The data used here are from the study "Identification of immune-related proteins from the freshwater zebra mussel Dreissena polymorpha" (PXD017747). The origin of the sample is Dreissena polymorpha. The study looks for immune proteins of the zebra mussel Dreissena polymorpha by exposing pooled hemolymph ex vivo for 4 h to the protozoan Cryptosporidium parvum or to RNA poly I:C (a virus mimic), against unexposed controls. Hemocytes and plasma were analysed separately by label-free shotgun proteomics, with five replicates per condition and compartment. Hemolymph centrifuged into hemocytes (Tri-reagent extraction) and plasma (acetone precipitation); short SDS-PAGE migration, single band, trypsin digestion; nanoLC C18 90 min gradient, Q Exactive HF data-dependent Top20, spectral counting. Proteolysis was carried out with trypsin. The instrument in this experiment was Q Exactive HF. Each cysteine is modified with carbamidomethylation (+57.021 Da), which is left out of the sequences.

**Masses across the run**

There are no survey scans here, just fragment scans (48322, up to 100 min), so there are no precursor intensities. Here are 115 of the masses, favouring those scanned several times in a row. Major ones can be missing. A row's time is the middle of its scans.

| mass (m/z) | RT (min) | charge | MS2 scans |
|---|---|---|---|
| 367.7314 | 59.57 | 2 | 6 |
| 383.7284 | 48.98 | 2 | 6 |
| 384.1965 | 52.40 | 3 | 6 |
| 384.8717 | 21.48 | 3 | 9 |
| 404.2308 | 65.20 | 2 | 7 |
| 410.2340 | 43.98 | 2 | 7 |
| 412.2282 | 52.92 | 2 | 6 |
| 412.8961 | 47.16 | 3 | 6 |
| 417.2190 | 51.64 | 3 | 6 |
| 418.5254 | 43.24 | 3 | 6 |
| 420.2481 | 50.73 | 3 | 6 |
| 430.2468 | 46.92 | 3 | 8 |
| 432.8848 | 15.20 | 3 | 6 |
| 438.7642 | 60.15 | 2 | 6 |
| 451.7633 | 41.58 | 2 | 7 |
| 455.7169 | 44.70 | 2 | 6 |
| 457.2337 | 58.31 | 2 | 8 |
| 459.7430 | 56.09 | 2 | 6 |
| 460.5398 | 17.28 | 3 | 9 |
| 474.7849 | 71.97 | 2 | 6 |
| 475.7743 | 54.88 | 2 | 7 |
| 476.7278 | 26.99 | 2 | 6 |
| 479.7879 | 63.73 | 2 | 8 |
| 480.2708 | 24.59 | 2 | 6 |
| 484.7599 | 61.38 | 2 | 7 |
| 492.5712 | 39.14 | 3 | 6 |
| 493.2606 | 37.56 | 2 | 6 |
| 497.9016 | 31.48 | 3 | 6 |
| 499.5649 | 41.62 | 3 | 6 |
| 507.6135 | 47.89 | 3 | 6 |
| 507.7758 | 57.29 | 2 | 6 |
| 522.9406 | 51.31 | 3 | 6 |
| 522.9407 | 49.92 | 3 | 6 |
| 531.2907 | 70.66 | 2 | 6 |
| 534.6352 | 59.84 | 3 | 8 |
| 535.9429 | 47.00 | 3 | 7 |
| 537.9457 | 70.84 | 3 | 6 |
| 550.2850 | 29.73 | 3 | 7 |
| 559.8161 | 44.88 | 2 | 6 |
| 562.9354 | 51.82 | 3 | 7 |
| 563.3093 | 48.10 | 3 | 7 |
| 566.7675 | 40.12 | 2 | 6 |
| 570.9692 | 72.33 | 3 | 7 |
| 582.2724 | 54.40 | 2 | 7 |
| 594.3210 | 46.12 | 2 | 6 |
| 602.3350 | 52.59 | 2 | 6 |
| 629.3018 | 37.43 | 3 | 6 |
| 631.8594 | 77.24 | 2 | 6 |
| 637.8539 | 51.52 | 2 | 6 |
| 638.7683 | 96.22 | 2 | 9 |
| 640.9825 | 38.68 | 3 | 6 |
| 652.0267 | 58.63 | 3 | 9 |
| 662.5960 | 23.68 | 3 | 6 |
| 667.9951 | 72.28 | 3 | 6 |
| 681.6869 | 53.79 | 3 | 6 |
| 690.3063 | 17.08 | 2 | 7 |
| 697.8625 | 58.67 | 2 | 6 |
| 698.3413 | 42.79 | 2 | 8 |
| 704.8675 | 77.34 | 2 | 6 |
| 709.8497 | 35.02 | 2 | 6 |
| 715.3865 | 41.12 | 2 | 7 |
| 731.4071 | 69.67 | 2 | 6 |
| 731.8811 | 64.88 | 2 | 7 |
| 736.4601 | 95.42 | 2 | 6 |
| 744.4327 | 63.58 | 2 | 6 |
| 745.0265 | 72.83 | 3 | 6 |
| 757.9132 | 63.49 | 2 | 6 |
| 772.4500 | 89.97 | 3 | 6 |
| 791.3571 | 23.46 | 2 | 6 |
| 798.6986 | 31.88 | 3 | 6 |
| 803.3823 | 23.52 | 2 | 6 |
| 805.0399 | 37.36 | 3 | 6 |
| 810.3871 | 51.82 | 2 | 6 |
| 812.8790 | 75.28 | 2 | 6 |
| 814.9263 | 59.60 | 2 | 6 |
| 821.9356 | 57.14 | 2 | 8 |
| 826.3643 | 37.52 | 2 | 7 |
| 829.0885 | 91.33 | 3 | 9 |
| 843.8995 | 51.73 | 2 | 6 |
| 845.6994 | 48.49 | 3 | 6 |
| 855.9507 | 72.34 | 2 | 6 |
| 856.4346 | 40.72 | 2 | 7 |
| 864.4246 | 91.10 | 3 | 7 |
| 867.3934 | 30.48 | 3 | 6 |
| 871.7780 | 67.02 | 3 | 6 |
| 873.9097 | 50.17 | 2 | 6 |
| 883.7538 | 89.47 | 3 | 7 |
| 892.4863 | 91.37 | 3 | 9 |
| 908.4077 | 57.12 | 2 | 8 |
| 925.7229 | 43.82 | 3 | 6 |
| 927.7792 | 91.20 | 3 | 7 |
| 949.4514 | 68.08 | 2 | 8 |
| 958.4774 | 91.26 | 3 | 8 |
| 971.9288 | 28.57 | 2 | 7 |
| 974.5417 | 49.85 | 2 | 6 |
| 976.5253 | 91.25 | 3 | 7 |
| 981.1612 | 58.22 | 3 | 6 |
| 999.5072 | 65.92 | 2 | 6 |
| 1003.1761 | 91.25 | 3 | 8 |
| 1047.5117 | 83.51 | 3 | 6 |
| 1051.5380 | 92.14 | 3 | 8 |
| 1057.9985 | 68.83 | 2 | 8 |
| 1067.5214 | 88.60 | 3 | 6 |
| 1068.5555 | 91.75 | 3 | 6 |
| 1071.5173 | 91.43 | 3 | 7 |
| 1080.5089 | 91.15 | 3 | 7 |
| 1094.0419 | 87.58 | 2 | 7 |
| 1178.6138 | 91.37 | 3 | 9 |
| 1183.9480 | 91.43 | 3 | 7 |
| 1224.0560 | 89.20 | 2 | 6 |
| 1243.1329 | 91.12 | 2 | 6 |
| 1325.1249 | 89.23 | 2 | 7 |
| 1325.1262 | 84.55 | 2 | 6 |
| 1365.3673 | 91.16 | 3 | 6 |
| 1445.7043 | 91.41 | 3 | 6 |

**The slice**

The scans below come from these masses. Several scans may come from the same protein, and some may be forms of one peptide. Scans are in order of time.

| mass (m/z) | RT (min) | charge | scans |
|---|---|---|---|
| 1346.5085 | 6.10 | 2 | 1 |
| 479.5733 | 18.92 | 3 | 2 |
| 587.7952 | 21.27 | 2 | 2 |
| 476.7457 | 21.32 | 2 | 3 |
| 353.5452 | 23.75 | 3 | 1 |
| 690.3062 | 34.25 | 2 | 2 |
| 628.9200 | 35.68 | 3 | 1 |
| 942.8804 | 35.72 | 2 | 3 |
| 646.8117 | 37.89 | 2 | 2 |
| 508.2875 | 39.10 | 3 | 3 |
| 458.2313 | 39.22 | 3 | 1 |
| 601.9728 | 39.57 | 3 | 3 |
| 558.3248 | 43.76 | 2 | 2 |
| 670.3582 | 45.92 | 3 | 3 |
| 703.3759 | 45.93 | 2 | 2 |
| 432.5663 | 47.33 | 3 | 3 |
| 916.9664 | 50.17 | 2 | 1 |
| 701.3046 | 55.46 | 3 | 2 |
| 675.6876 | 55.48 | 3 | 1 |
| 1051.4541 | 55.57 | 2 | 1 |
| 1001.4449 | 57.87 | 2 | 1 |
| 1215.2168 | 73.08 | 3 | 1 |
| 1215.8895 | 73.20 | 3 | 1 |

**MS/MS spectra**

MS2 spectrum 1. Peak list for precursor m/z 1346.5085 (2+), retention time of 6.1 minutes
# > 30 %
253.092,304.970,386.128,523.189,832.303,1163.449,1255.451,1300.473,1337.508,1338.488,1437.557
Match: IADSDSSPHDDDHHGHHGHDHHDD - 90%
Protein: Superoxide dismutase copper/zinc binding domain-containing protein (DPMN_117744, A0A9D4JL19)
Interpreted peaks: y3 +HDD at 386.128, y4 +H at 523.189, y7 +GHD at 832.303, y10 +GHH at 1163.449, y11 +H at 1300.473, y12 +H at 1437.557, b12 at 1255.451, precursor-H2O++ at 1337.508, int. HD at 253.092

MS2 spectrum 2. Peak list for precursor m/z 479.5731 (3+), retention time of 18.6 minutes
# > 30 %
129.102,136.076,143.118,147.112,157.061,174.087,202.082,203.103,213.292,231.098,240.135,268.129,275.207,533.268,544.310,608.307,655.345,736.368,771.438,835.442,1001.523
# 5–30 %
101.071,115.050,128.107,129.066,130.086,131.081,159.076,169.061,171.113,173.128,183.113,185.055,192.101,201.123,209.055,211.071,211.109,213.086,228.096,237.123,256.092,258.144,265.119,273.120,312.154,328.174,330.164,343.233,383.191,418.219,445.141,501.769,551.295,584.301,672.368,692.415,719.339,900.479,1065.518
Match: NSAVTEVQGM(ox)EKK - 99%
Protein: Apple domain-containing protein (DPMN_079642, A0A9D4BQ93)
Interpreted peaks: y1 +K at 147.112, y2 +K at 275.207, y4 +M(ox)E at 551.295, y5 +G at 608.307, y6 +Q at 736.368, y7 +V at 835.442, y7++ at 418.219, y9 +TE at 1065.518, y9++ at 533.268, b2 +NS at 202.082, b3 +A at 273.120, y1-H2O at 129.102, y1-NH3 at 130.086, y5-CH4SO at 544.310, y6-CH4SO at 672.368, y6-NH3 at 719.339, y7-CH4SO at 771.438, y8-CH4SO at 900.479, y9-CH4SO at 1001.523, b2-NH3 at 185.055, b3-NH3 at 256.092, a2 at 174.087, int. SAV-H2O at 240.135, int. SAV at 258.144, int. VTE-H2O at 312.154, int. VTE at 330.164, immonium Q at 101.071

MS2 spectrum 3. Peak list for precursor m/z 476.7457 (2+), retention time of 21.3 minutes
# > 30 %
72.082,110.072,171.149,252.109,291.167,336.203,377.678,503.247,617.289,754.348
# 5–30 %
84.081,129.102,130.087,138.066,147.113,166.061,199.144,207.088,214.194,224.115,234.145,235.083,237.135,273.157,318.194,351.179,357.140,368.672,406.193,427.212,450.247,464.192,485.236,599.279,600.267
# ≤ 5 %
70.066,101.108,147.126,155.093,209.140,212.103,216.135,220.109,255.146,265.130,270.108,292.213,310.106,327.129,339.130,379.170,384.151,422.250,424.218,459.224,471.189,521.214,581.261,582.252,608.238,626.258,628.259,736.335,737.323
Match: VVHNPDGSK - 99%
Protein: Superoxide dismutase copper/zinc binding domain-containing protein (DPMN_117744, A0A9D4JL19)
Interpreted peaks: y1 +K at 147.113, y2 +S at 234.145, y3 +G at 291.167, y4 +D at 406.193, y5 +P at 503.247, y6 +N at 617.289, y7 +H at 754.348, y7++ at 377.678, y8++ +V at 427.212, b2 +VV at 199.144, b3 +H at 336.203, b4 +N at 450.247, y1-H2O at 129.102, y1-NH3 at 130.087, y2-H2O at 216.135, y3-H2O at 273.157, y5-H2O at 485.236, y6-H2O at 599.279, y6-NH3 at 600.267, y7-H2O at 736.335, y7-NH3 at 737.323, y7-H2O++ at 368.672, b3-H2O at 318.194, a2 at 171.149, a4 at 422.250, int. VH-CO at 209.140, int. NP at 212.103, int. HN-CO at 224.115, int. VH at 237.135, int. HN at 252.109, int. PDG at 270.108, int. NPD at 327.129, int. VHN at 351.179, int. PDGS at 357.140, int. NPDG at 384.151, int. HNPD at 464.192, immonium P at 70.066, immonium V at 72.082, immonium K-NH3 at 84.081, immonium K at 101.108, immonium H at 110.072

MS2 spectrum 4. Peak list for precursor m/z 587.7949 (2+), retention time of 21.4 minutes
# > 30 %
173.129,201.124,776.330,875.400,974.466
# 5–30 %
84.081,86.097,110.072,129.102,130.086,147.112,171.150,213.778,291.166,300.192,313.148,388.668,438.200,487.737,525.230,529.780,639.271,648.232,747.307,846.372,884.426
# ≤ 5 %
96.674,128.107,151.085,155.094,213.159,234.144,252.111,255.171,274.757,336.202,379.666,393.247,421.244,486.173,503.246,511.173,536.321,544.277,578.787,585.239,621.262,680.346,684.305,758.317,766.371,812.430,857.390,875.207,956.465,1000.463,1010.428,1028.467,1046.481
Against scan 3, the neutral mass is about 222.10 Da heavier. Recurring here: scan 3's y1, y2 and y3.
Match: SIVVHNPDGSK, carrying a sodium ion in place of a proton (+21.982 Da) at an undetermined site - 90%
Protein: Superoxide dismutase copper/zinc binding domain-containing protein (DPMN_117744, A0A9D4JL19)
Interpreted peaks: y1 +K at 147.112, y2 +S at 234.144, y3 +G at 291.166, y5 +PD(na) at 525.230, y6 +N at 639.271, y7 +H at 776.330, y7++ at 388.668, y8 +V at 875.400, y8++ at 438.200, y9 +V at 974.466, y9++ at 487.737, y10++ +I at 544.277, b2 +SI at 201.124, b3 +V at 300.192, b5 +VH at 536.321, b8 +NPD(na) at 884.426, b10 +GS at 1028.467, y1-H2O at 129.102, y1-NH3 at 130.086, y6-H2O at 621.262, y7-H2O at 758.317, y7-H2O++ at 379.666, y8-H2O at 857.390, y9-H2O at 956.465, a2 at 173.129, precursor-H2O++ at 578.787, int. IV at 213.159, int. HN at 252.111, int. VVH at 336.202, int. HNPD(na) at 486.173, immonium K-NH3 at 84.081, immonium L/I at 86.097, immonium H at 110.072

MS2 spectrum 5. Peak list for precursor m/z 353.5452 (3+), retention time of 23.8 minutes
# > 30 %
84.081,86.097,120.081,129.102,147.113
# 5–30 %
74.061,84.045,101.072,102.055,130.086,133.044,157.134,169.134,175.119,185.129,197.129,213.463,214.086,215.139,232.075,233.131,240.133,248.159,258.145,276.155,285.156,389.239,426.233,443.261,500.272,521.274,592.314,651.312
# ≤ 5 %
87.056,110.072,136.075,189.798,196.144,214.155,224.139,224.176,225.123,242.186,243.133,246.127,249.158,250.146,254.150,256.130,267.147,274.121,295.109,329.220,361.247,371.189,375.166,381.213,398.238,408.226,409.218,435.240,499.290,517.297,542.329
Match: KLSNVQLEK - 99%
Protein: Apple domain-containing protein (DPMN_079642, A0A9D4BQ93)
Interpreted peaks: y1 +K at 147.113, y1++ at 74.061, y2 +E at 276.155, y3 +L at 389.239, y4 +Q at 517.297, b2 +KL at 242.186, b3 +S at 329.220, b4 +N at 443.261, b5 +V at 542.329, y1-H2O at 129.102, y1-NH3 at 130.086, y2-H2O at 258.145, y4-H2O at 499.290, y4-NH3 at 500.272, y4-H2O++ at 250.146, b2-H2O at 224.176, b4-NH3 at 426.233, int. QLE at 371.189, immonium E-H2O at 84.045, immonium K-NH3 at 84.081, immonium L/I at 86.097, immonium N at 87.056, immonium Q at 101.072, immonium E at 102.055

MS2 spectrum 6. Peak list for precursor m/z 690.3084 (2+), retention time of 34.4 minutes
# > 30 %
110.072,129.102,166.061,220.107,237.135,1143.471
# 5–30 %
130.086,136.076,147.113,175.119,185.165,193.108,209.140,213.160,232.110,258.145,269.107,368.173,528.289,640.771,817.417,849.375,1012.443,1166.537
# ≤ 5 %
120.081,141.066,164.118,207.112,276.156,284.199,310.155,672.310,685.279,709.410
Match: VHMYFH(ox)SGEEK - 70%; else something else - 30%
Protein: Superoxide dismutase copper/zinc binding domain-containing protein (DPMN_117744, A0A9D4JL19), if the peptide is right
Interpreted peaks: y1 +K at 147.113, y2 +E at 276.156, y7 at 849.375, y8 +Y at 1012.443, y9 +M at 1143.471, y10++ +H at 640.771, b2 +VH at 237.135, b3 +M at 368.173, y1-H2O at 129.102, y1-NH3 at 130.086, y2-H2O at 258.145, y6-NH3 at 685.279, a2 at 209.140, int. HM at 269.107, immonium H at 110.072, immonium F at 120.081, immonium Y at 136.076

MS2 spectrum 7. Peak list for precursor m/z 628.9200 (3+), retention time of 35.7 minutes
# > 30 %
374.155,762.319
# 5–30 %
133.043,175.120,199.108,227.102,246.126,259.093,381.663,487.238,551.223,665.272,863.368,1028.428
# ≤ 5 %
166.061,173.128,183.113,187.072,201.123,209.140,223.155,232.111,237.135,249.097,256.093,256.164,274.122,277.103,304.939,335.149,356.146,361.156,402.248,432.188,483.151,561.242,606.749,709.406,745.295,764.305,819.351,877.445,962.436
Match: CIDTSGECVTPNSECR - 99%
Protein: Apple domain-containing protein (DPMN_079642, A0A9D4BQ93)
Interpreted peaks: y1 +R at 175.120, y2 +C at 335.149, y4 +SE at 551.223, y5 +N at 665.272, y6 +P at 762.319, y6++ at 381.663, y7 +T at 863.368, y7++ at 432.188, y8 +V at 962.436, b2 +CI at 274.122, a1 at 133.043, a2 at 246.126, a3 at 361.156

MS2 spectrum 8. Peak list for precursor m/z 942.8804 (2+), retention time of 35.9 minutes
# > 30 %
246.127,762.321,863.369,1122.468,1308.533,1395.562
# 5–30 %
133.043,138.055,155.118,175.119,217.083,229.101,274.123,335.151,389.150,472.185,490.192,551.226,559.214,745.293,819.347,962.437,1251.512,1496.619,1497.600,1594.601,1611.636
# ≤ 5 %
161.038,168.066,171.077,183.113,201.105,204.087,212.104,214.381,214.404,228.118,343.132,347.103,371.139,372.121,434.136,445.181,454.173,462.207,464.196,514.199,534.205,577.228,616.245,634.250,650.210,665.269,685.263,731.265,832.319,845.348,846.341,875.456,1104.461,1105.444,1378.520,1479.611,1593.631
The same neutral mass as scan 7, at another charge and at about the same time. Shared peaks include that scan's b2, y1, y2, y4, y5, y6, y7 and y8.
Match: CIDTSGECVTPNSECR - 99%
Protein: Apple domain-containing protein (DPMN_079642, A0A9D4BQ93)
Interpreted peaks: y1 +R at 175.119, y2 +C at 335.151, y3 +E at 464.196, y4 +S at 551.226, y5 +N at 665.269, y6 +P at 762.321, y7 +T at 863.369, y8 +V at 962.437, y9 +C at 1122.468, y10 +E at 1251.512, y11 +G at 1308.533, y12 +S at 1395.562, y13 +T at 1496.619, y14 +D at 1611.636, b2 +CI at 274.123, b3 +D at 389.150, b5 +TS at 577.228, b6 +G at 634.250, y7-NH3 at 846.341, y9-H2O at 1104.461, y14-H2O at 1593.631, y14-NH3 at 1594.601, b3-H2O at 371.139, b4-H2O at 472.185, b5-H2O at 559.214, b6-H2O at 616.245, a1 at 133.043, a2 at 246.127, int. PN at 212.104, int. DT at 217.083, int. GEC at 347.103, int. SGEC at 434.136

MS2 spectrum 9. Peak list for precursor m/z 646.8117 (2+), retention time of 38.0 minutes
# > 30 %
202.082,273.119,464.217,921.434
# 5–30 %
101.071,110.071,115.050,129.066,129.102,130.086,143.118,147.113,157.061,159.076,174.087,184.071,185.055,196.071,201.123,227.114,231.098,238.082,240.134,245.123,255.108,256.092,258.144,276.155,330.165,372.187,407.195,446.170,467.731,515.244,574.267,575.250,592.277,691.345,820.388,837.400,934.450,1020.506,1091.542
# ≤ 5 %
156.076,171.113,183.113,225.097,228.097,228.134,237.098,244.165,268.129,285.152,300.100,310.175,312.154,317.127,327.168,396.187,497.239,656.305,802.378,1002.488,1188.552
Relative to scan 2, this peptide measures about 144.09 Da lighter. Shared peaks include scan 2's b2, b3 and y1. Shifted by that mass: that scan's y5 to 464.217 (y4 here), y6 to 592.277 (y5 here), y7 to 691.345 (y6 here), y9 to 921.434 (y8 here).
Match: NSAVTEVQGMEK - 99%
Protein: Apple domain-containing protein (DPMN_079642, A0A9D4BQ93)
Interpreted peaks: y1 +K at 147.113, y2 +E at 276.155, y3 +M at 407.195, y4 +G at 464.217, y5 +Q at 592.277, y6 +V at 691.345, y7 +E at 820.388, y8 +T at 921.434, y9 +V at 1020.506, y10 +A at 1091.542, b2 +NS at 202.082, b3 +A at 273.119, b4 +V at 372.187, y1-H2O at 129.102, y1-NH3 at 130.086, y2-H2O at 258.144, y5-H2O at 574.267, y5-NH3 at 575.250, y7-H2O at 802.378, y9-H2O at 1002.488, b2-H2O at 184.071, b2-NH3 at 185.055, b3-H2O at 255.108, b3-NH3 at 256.092, a2 at 174.087, a3 at 245.123, int. AV-CO at 143.118, int. SA at 159.076, int. AV at 171.113, int. VT-H2O at 183.113, int. VT at 201.123, int. VQ at 228.134, int. TE at 231.098, int. VTE-H2O at 312.154, int. QGM at 317.127, int. VTE at 330.165, int. QGME at 446.170, immonium Q at 101.071

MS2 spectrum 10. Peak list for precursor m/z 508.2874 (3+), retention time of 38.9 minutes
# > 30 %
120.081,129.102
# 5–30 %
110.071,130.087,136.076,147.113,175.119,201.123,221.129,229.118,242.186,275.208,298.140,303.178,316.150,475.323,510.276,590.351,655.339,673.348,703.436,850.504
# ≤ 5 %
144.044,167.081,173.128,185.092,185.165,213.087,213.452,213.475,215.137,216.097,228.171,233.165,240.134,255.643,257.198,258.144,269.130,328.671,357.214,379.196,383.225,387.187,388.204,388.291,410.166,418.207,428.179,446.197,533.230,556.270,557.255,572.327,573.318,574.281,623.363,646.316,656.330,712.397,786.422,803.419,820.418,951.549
Match: VKETNTFIDSLKK - 99%
Protein: a variant or close relative of Apple domain-containing protein (DPMN_079642, A0A9D4BQ93)
Interpreted peaks: y1 +K at 147.113, y2 +K at 275.208, y3 +L at 388.291, y4 +S at 475.323, y5 +D at 590.351, y6 +I at 703.436, y7 +F at 850.504, y8 +T at 951.549, y12++ at 712.397, b2 +VK at 228.171, b3 +E at 357.214, b6 +TNT at 673.348, b7 +F at 820.418, y1-H2O at 129.102, y1-NH3 at 130.087, y2-H2O at 257.198, y5-NH3 at 573.318, b6-H2O at 655.339, b6-NH3 at 656.330, int. SL-CO at 173.128, int. SL at 201.123, int. TN at 216.097, int. ID at 229.118, int. KE-H2O at 240.134, int. LK at 242.186, int. KE at 258.144, int. IDS-H2O at 298.140, int. IDS at 316.150, immonium F at 120.081

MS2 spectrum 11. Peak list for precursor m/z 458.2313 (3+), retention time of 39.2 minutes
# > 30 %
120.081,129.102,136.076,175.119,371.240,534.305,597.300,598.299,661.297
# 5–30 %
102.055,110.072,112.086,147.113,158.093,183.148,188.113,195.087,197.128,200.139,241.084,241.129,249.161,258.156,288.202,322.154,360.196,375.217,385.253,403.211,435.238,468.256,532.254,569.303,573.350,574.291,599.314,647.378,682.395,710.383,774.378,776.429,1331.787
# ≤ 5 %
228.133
Match: unidentified

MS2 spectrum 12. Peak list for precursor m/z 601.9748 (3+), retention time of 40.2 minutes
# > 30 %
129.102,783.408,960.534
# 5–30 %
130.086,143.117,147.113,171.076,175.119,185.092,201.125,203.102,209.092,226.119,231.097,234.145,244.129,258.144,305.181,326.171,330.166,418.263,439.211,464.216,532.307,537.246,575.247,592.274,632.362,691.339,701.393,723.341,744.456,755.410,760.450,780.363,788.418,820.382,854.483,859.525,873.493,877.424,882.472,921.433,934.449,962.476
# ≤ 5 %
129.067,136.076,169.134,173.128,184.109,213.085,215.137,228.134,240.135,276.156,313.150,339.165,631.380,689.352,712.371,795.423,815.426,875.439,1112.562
Match: SGPIRNSAVTEVQGMEK at M+1 - 99%
Protein: Apple domain-containing protein (DPMN_079642, A0A9D4BQ93)
Interpreted peaks: y1 +K at 147.113, y2 +E at 276.156, y4 +GM at 464.216, y5 +Q at 592.274, y6 +V at 691.339, y7 +E at 820.382, y8 +T at 921.433, b7 at 712.371, b8 +A at 783.408, b9 +V at 882.472, b11 +TE at 1112.562, y1-H2O at 129.102, y1-NH3 at 130.086, y2-H2O at 258.144, y5-NH3 at 575.247, a8 at 755.410, a9 at 854.483, int. VTE at 330.166

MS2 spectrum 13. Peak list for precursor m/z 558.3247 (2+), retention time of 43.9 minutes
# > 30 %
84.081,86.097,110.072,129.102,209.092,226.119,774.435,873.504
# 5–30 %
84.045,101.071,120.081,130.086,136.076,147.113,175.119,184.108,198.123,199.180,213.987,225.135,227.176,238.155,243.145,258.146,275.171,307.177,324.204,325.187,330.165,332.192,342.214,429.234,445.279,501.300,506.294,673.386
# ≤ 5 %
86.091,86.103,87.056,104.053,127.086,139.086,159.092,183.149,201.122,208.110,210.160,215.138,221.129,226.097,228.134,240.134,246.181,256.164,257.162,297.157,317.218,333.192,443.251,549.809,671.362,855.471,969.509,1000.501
Match: NKVTDLLGQK - 99%
Protein: Apple domain-containing protein (DPMN_079642, A0A9D4BQ93)
Interpreted peaks: y1 +K at 147.113, y2 +Q at 275.171, y3 +G at 332.192, y4 +L at 445.279, y6 +DL at 673.386, y7 +T at 774.435, y8 +V at 873.504, y9++ +K at 501.300, b2 +NK at 243.145, b3 +V at 342.214, y1-H2O at 129.102, y1-NH3 at 130.086, y2-H2O at 257.162, y2-NH3 at 258.146, b2-H2O at 225.135, b2-NH3 at 226.119, b3-H2O at 324.204, b3-NH3 at 325.187, a1 at 87.056, precursor-NH3++ at 549.809, int. LL-CO at 199.180, int. VT at 201.122, int. LL at 227.176, int. TDL at 330.165, int. VTDL at 429.234, int. TDLL at 443.251, immonium Q-NH3 at 84.045, immonium K-NH3 at 84.081, immonium L/I at 86.097, immonium Q at 101.071

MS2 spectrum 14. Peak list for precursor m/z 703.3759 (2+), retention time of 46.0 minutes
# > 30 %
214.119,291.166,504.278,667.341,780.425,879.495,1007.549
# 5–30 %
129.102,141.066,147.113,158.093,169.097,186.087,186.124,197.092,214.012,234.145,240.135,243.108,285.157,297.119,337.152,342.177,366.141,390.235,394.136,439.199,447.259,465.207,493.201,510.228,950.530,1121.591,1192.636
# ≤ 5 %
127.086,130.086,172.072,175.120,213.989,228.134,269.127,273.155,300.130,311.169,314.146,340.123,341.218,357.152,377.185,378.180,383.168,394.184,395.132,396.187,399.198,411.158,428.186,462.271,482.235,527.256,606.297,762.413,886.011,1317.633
Match: VNANGAVLYGGVGSK - 99%
Protein: Apple domain-containing protein (DPMN_079642, A0A9D4BQ93)
Interpreted peaks: y1 +K at 147.113, y2 +S at 234.145, y3 +G at 291.166, y4 +V at 390.235, y5 +G at 447.259, y6 +G at 504.278, y7 +Y at 667.341, y8 +L at 780.425, y9 +V at 879.495, y10 +A at 950.530, y11 +G at 1007.549, y12 +N at 1121.591, y13 +A at 1192.636, b2 +VN at 214.119, b3 +A at 285.157, b4 +N at 399.198, b6 +GA at 527.256, y1-H2O at 129.102, y1-NH3 at 130.086, y3-H2O at 273.155, y8-H2O at 762.413, b2-NH3 at 197.092, b6-NH3 at 510.228, a2 at 186.124, int. NA-CO at 158.093, int. NG at 172.072, int. NA at 186.087, int. GAV at 228.134, int. ANG at 243.108, int. NAN at 300.130, int. ANGA at 314.146, int. GAVL at 341.218, int. NGAV at 342.177, int. NANG at 357.152, int. YGGV at 377.185

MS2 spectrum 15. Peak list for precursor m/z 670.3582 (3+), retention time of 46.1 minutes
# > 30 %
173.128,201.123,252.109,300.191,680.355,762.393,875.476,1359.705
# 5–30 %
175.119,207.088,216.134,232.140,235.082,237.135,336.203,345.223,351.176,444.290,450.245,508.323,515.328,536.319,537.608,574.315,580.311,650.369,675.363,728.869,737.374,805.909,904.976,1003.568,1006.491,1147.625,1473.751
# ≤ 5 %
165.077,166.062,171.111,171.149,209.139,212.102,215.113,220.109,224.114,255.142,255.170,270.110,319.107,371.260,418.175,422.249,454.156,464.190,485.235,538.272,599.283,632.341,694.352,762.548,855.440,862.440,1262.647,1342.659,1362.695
Compared with scan 4, the neutral mass is about 834.48 Da heavier. Shared peaks include scan 4's b2, b3 and b5. Shifted by that mass, divided by the ion's charge: scan 4's y5 to 1359.705 (y13 here), y6 to 1473.751 (y14 here), y7++ to 805.909 (y15++ here), y8++ to 855.440 (y16++ here), y9++ to 904.976 (y17++ here).
Match: SIVVHNPDGSKLSCAVIGR - 99%
Protein: Superoxide dismutase copper/zinc binding domain-containing protein (DPMN_117744, A0A9D4JL19)
Interpreted peaks: y1 +R at 175.119, y2 +G at 232.140, y3 +I at 345.223, y4 +V at 444.290, y5 +A at 515.328, y6 +C at 675.363, y7 +S at 762.393, y8 +L at 875.476, y9 +K at 1003.568, y11 +GS at 1147.625, y11++ at 574.315, y12 +D at 1262.647, y13 +P at 1359.705, y13++ at 680.355, y14 +N at 1473.751, y14++ at 737.374, y15++ +H at 805.909, y16++ +V at 855.440, y17++ +V at 904.976, b2 +SI at 201.123, b3 +V at 300.191, b5 +VH at 536.319, b6 +N at 650.369, b8 +PD at 862.440, b10 +GS at 1006.491, y2-NH3 at 215.113, y14-NH3++ at 728.869, a2 at 173.128, a5 at 508.323, int. AV at 171.111, int. VH-CO at 209.139, int. NP at 212.102, int. SK at 216.134, int. HN-CO at 224.114, int. VH at 237.135, int. HN at 252.109, int. PDG at 270.110, int. SCA at 319.107, int. VVH at 336.203, int. VHN at 351.176, int. SCAV at 418.175, int. VVHN at 450.245, int. HNPD at 464.190, int. PDGSK at 485.235

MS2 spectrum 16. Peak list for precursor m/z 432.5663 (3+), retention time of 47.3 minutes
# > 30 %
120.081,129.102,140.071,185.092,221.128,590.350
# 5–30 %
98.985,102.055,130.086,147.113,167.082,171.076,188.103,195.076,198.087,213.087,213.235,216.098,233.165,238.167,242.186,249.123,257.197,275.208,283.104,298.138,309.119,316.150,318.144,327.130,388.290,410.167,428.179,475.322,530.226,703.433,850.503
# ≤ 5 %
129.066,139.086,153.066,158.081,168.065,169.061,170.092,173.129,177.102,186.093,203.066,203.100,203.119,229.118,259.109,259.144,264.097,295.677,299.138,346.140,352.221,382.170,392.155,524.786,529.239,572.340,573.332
Compared with scan 10, the neutral mass is about 227.16 Da lighter. The peaks in common include scan 10's y1, y2, y3, y4, y5, y6 and y7.
Match: ETNTFIDSLKK - 99%
Protein: Apple domain-containing protein (DPMN_079642, A0A9D4BQ93)
Interpreted peaks: y1 +K at 147.113, y2 +K at 275.208, y3 +L at 388.290, y4 +S at 475.322, y4++ at 238.167, y5 +D at 590.350, y5++ at 295.677, y6 +I at 703.433, y6++ at 352.221, y7 +F at 850.503, y1-H2O at 129.102, y1-NH3 at 130.086, y2-H2O at 257.197, y5-H2O at 572.340, y9-NH3++ at 524.786, b2-H2O at 213.087, b3-H2O at 327.130, b4-H2O at 428.179, a1 at 102.055, a2 at 203.100, int. IDS-H2O at 298.138, int. IDS at 316.150, immonium F at 120.081

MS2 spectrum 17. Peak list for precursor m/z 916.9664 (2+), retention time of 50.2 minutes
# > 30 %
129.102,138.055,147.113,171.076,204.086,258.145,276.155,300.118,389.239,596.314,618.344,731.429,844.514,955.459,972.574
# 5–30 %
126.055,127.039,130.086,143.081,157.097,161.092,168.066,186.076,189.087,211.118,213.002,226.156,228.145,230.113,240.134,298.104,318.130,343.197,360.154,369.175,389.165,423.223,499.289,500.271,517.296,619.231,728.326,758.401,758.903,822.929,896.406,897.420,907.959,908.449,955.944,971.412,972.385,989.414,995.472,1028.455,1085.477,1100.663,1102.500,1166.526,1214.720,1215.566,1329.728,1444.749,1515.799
Match: STEADDNKQLLTQLEK - 99%
Protein: Apple domain-containing protein (DPMN_079642, A0A9D4BQ93)
Interpreted peaks: y1 +K at 147.113, y2 +E at 276.155, y3 +L at 389.239, y4 +Q at 517.296, y5 +T at 618.344, y6 +L at 731.429, y7 +L at 844.514, y8 +Q at 972.574, y9 +K at 1100.663, y10 +N at 1214.720, y11 +D at 1329.728, y12 +D at 1444.749, y13 +A at 1515.799, y13++ at 758.401, y14++ +E at 822.929, b2 +ST at 189.087, b3 +E at 318.130, b4 +A at 389.165, b9 at 989.414, b10 +L at 1102.500, y1-H2O at 129.102, y1-NH3 at 130.086, y2-H2O at 258.145, y4-H2O at 499.289, y4-NH3 at 500.271, b2-H2O at 171.076, b3-H2O at 300.118, b9-H2O at 971.412, b9-NH3 at 972.385, b10-NH3 at 1085.477, a2 at 161.092, precursor-H2O++ at 907.959, precursor-NH3++ at 908.449, int. TQ at 230.113, int. LTQ at 343.197, y13++ iso1 at 758.903
Apparently also in the isolation window: ARPVGDPFDPKNDSGAQVSEEQFEK, 3+, precursor 916.44. Ions: b2 at 228.145, y3 at 423.223, b6 at 596.314, b9 at 955.459, y8 at 995.472

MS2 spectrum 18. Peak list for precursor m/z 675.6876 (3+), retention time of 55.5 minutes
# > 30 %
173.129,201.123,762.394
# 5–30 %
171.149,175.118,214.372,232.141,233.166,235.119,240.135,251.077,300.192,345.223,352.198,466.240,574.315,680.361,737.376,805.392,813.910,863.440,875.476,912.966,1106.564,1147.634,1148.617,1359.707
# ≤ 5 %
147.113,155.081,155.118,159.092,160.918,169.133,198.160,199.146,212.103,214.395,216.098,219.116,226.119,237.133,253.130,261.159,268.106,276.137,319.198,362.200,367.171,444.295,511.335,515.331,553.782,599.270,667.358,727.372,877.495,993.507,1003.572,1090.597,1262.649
Against scan 15, this peptide measures about 15.99 Da heavier. Shared peaks include that scan's y8, y9, y11, y11++, y12, y13, y13++ and y14++. Moved by the same mass, divided by the ion's charge: that scan's y15++ to 813.910, y16++ to 863.440, y17++ to 912.966.
Match: SIVVH(ox)NPDGSKLSCAVIGR - 90%
Protein: Superoxide dismutase copper/zinc binding domain-containing protein (DPMN_117744, A0A9D4JL19)
Interpreted peaks: y1 +R at 175.118, y2 +G at 232.141, y3 +I at 345.223, y4 +V at 444.295, y5 +A at 515.331, y7 +SC at 762.394, y8 +L at 875.476, y9 +K at 1003.572, y10 +S at 1090.597, y11 +G at 1147.634, y11++ at 574.315, y12 +D at 1262.649, y13 +P at 1359.707, y13++ at 680.361, y14++ +N at 737.376, y15++ +H(ox) at 813.910, y16++ +V at 863.440, y17++ +V at 912.966, b2 +SI at 201.123, b3 +V at 300.192, y15-NH3++ at 805.392, a2 at 173.129, int. VV-CO at 171.149, int. VV at 199.146, int. NP at 212.103, int. VH(ox) at 253.130, int. H(ox)N at 268.106, int. VVH(ox) at 352.198, int. VH(ox)N at 367.171, int. VVH(ox)N at 466.240

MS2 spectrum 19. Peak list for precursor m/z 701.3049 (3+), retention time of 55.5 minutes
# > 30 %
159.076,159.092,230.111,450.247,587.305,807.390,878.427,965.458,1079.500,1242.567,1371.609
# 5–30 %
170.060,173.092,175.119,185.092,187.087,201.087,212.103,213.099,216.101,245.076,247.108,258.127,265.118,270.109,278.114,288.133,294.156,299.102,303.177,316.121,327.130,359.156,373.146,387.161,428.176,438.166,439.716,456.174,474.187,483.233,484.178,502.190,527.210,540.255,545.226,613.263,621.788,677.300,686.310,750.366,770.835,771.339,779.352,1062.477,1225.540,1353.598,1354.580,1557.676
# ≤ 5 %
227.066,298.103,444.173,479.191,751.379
Match: TGAEDAWEYNSAGYHFQR - 99%
Protein: Apple domain-containing protein (DPMN_079642, A0A9D4BQ93)
Interpreted peaks: y1 +R at 175.119, y2 +Q at 303.177, y3 +F at 450.247, y4 +H at 587.305, y4++ at 294.156, y5 +Y at 750.366, y6 +G at 807.390, y7 +A at 878.427, y7++ at 439.716, y8 +S at 965.458, y8++ at 483.233, y9 +N at 1079.500, y9++ at 540.255, y10 +Y at 1242.567, y10++ at 621.788, y11 +E at 1371.609, y11++ at 686.310, y12 +W at 1557.676, y12++ at 779.352, b2 +TG at 159.076, b3 +A at 230.111, b4 +E at 359.156, b5 +D at 474.187, y9-NH3 at 1062.477, y10-NH3 at 1225.540, y11-H2O at 1353.598, y11-NH3 at 1354.580, y11-H2O++ at 677.300, y12-NH3++ at 770.835, b3-H2O at 212.103, b5-H2O at 456.174, b6-H2O at 527.210, int. AE-CO at 173.092, int. AE at 201.087, int. ED-H2O at 227.066, int. ED at 245.076, int. YN at 278.114, int. WEY at 479.191, int. EDAW at 502.190, immonium W at 159.092, y12-NH3++ iso1 at 771.339

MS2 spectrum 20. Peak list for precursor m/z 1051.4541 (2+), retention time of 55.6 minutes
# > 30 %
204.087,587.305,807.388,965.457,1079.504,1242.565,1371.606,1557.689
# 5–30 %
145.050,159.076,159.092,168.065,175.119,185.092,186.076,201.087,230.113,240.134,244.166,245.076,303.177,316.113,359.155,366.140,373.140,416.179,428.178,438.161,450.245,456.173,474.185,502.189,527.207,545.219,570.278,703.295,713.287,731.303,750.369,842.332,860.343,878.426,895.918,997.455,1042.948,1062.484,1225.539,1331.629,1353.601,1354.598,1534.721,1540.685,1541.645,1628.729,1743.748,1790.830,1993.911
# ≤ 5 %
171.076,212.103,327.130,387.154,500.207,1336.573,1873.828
The same neutral mass as scan 19, at another charge and at about the same time. Shared peaks include scan 19's y5, y6, y7, y8, y9, y10, y11 and y12.
Match: TGAEDAWEYNSAGYHFQR - 99%
Protein: Apple domain-containing protein (DPMN_079642, A0A9D4BQ93)
Interpreted peaks: y1 +R at 175.119, y2 +Q at 303.177, y3 +F at 450.245, y4 +H at 587.305, y5 +Y at 750.369, y6 +G at 807.388, y7 +A at 878.426, y8 +S at 965.457, y9 +N at 1079.504, y10 +Y at 1242.565, y11 +E at 1371.606, y12 +W at 1557.689, y13 +A at 1628.729, y14 +D at 1743.748, b2 +TG at 159.076, b3 +A at 230.113, b4 +E at 359.155, b5 +D at 474.185, b6 +A at 545.219, b7 +W at 731.303, b8 +E at 860.343, y4-NH3 at 570.278, y9-NH3 at 1062.484, y10-NH3 at 1225.539, y11-H2O at 1353.601, b3-H2O at 212.103, b5-H2O at 456.173, b6-H2O at 527.207, b7-H2O at 713.287, b8-H2O at 842.332, precursor-NH3++ at 1042.948, int. AE at 201.087, int. ED at 245.076, int. AED at 316.113, int. EDAW at 502.189, immonium W at 159.092, y11-H2O iso1 at 1354.598

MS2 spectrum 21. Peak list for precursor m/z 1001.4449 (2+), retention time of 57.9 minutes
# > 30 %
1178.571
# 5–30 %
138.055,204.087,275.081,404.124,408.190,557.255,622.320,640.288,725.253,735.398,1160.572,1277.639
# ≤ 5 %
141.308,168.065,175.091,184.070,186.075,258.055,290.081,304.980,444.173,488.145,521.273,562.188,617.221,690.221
Match: NCETGYVPSSGDITLTCK - 99%
Protein: Sushi domain-containing protein (DPMN_121867, A0A9D4GQV9)
Interpreted peaks: y3 +TCK at 408.190, y4 +L at 521.273, y5 +T at 622.320, y6 +I at 735.398, y11 at 1178.571, y12 +V at 1277.639, b2 +NC at 275.081, b3 +E at 404.124, b5 +TG at 562.188, b6 +Y at 725.253, y11-H2O at 1160.572, b2-NH3 at 258.055, b4-NH3 at 488.145, int. CE at 290.081, int. PSSGD at 444.173, int. PSSGDI at 557.255

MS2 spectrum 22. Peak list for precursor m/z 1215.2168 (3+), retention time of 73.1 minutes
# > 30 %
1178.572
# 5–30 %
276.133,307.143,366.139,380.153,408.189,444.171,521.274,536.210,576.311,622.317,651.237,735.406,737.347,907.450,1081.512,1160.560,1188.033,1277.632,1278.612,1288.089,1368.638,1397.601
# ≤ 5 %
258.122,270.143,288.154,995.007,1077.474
Match: QFYDDGETISITDRNCETGYVPSSGDITLTCK at M+1 - 80%; else QFYDDGETISITDRN(deam)CETGYVPSSGDITLTCK - 10%
Protein: Sushi domain-containing protein (DPMN_121867, A0A9D4GQV9)
Interpreted peaks, assuming the first: y2 +CK at 307.143, y3 +T at 408.189, y4 +L at 521.274, y5 +T at 622.317, y6 +I at 735.406, y8 +GD at 907.450, y10 +SS at 1081.512, y11 +P at 1178.572, y12 +V at 1277.632, b2 +QF at 276.133, y11-H2O at 1160.560, b2-H2O at 258.122, b4-H2O at 536.210, b5-H2O at 651.237, int. PSSGD at 444.171

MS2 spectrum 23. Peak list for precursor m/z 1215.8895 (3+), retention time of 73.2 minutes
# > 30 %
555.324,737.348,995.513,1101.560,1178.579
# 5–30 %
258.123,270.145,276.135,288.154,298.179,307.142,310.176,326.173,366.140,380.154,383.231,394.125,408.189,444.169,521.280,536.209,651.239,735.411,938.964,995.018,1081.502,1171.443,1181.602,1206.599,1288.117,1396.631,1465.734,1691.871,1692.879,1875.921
Match: QFYDDGETISITDRNCETGYVPSSGDITLTCK at M+3 - 55%; else something else - 45%
Protein: Sushi domain-containing protein (DPMN_121867, A0A9D4GQV9), if the peptide is right
Interpreted peaks: y2 +CK at 307.142, y3 +T at 408.189, y4 +L at 521.280, y6 +IT at 735.411, y10 at 1081.502, y11 +P at 1178.579, b2 +QF at 276.135, b2-H2O at 258.123, b4-H2O at 536.209, b5-H2O at 651.239, int. YDD at 394.125

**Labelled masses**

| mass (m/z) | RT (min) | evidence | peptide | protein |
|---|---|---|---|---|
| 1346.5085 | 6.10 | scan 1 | IADSDSSPHDDDHHGHHGHDHHDD | Superoxide dismutase copper/zinc binding domain-containing protein (A0A9D4JL19) |
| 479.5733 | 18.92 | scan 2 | NSAVTEVQGM(ox)EKK | Apple domain-containing protein (A0A9D4BQ93) |
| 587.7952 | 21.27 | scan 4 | SIVVHNPDGSK with a sodium ion in place of a proton (+21.982 Da); the site is not settled | Superoxide dismutase copper/zinc binding domain-containing protein (A0A9D4JL19) |
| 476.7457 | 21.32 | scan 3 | VVHNPDGSK | Superoxide dismutase copper/zinc binding domain-containing protein (A0A9D4JL19) |
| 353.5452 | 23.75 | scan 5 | KLSNVQLEK | Apple domain-containing protein (A0A9D4BQ93) |
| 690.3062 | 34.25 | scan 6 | VHMYFH(ox)SGEEK (uncertain) | Superoxide dismutase copper/zinc binding domain-containing protein (A0A9D4JL19), if the peptide is right |
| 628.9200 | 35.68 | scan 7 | CIDTSGECVTPNSECR | Apple domain-containing protein (A0A9D4BQ93) |
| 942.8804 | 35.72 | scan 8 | CIDTSGECVTPNSECR | Apple domain-containing protein (A0A9D4BQ93) |
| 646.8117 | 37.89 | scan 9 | NSAVTEVQGMEK | Apple domain-containing protein (A0A9D4BQ93) |
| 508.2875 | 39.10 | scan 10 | VKETNTFIDSLKK | a variant or close relative of Apple domain-containing protein (A0A9D4BQ93) |
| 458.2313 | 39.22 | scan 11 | no label | - |
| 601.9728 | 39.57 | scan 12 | SGPIRNSAVTEVQGMEK at M+1 | Apple domain-containing protein (A0A9D4BQ93) |
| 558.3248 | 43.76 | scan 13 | NKVTDLLGQK | Apple domain-containing protein (A0A9D4BQ93) |
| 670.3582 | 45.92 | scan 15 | SIVVHNPDGSKLSCAVIGR | Superoxide dismutase copper/zinc binding domain-containing protein (A0A9D4JL19) |
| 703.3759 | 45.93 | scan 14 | VNANGAVLYGGVGSK | Apple domain-containing protein (A0A9D4BQ93) |
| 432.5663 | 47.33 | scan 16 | ETNTFIDSLKK | Apple domain-containing protein (A0A9D4BQ93) |
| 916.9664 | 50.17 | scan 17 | STEADDNKQLLTQLEK | Apple domain-containing protein (A0A9D4BQ93) |
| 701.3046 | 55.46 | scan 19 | TGAEDAWEYNSAGYHFQR | Apple domain-containing protein (A0A9D4BQ93) |
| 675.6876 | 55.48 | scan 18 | SIVVH(ox)NPDGSKLSCAVIGR | Superoxide dismutase copper/zinc binding domain-containing protein (A0A9D4JL19) |
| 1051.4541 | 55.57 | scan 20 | TGAEDAWEYNSAGYHFQR | Apple domain-containing protein (A0A9D4BQ93) |
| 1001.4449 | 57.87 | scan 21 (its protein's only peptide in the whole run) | NCETGYVPSSGDITLTCK | Sushi domain-containing protein (A0A9D4GQV9) (rests on one peptide) |
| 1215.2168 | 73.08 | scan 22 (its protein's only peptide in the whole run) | QFYDDGETISITDRNCETGYVPSSGDITLTCK at M+1 (uncertain) | Sushi domain-containing protein (A0A9D4GQV9) (rests on one peptide) |
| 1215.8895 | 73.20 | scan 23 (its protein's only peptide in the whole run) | QFYDDGETISITDRNCETGYVPSSGDITLTCK at M+3 (uncertain) | Sushi domain-containing protein (A0A9D4GQV9), if the peptide is right (rests on one peptide) |

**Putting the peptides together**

- Scans 1, 3, 4, 15 and 18: 4 peptides of Superoxide dismutase copper/zinc binding domain-containing protein (DPMN_117744, A0A9D4JL19). These scans cover residues 223-265 of its 268 residues. Scan 6 may belong here too.
- Scans 2, 5, 7, 8, 9, 10, 12, 13, 14, 16, 17, 19 and 20: 11 peptides of Apple domain-containing protein (DPMN_079642, A0A9D4BQ93) or of its close relatives.
- Scans 21 and 22: 2 peptides of Sushi domain-containing protein (DPMN_121867, A0A9D4GQV9). These scans cover residues 38-69 of its 86 residues. Scan 23 may belong here too.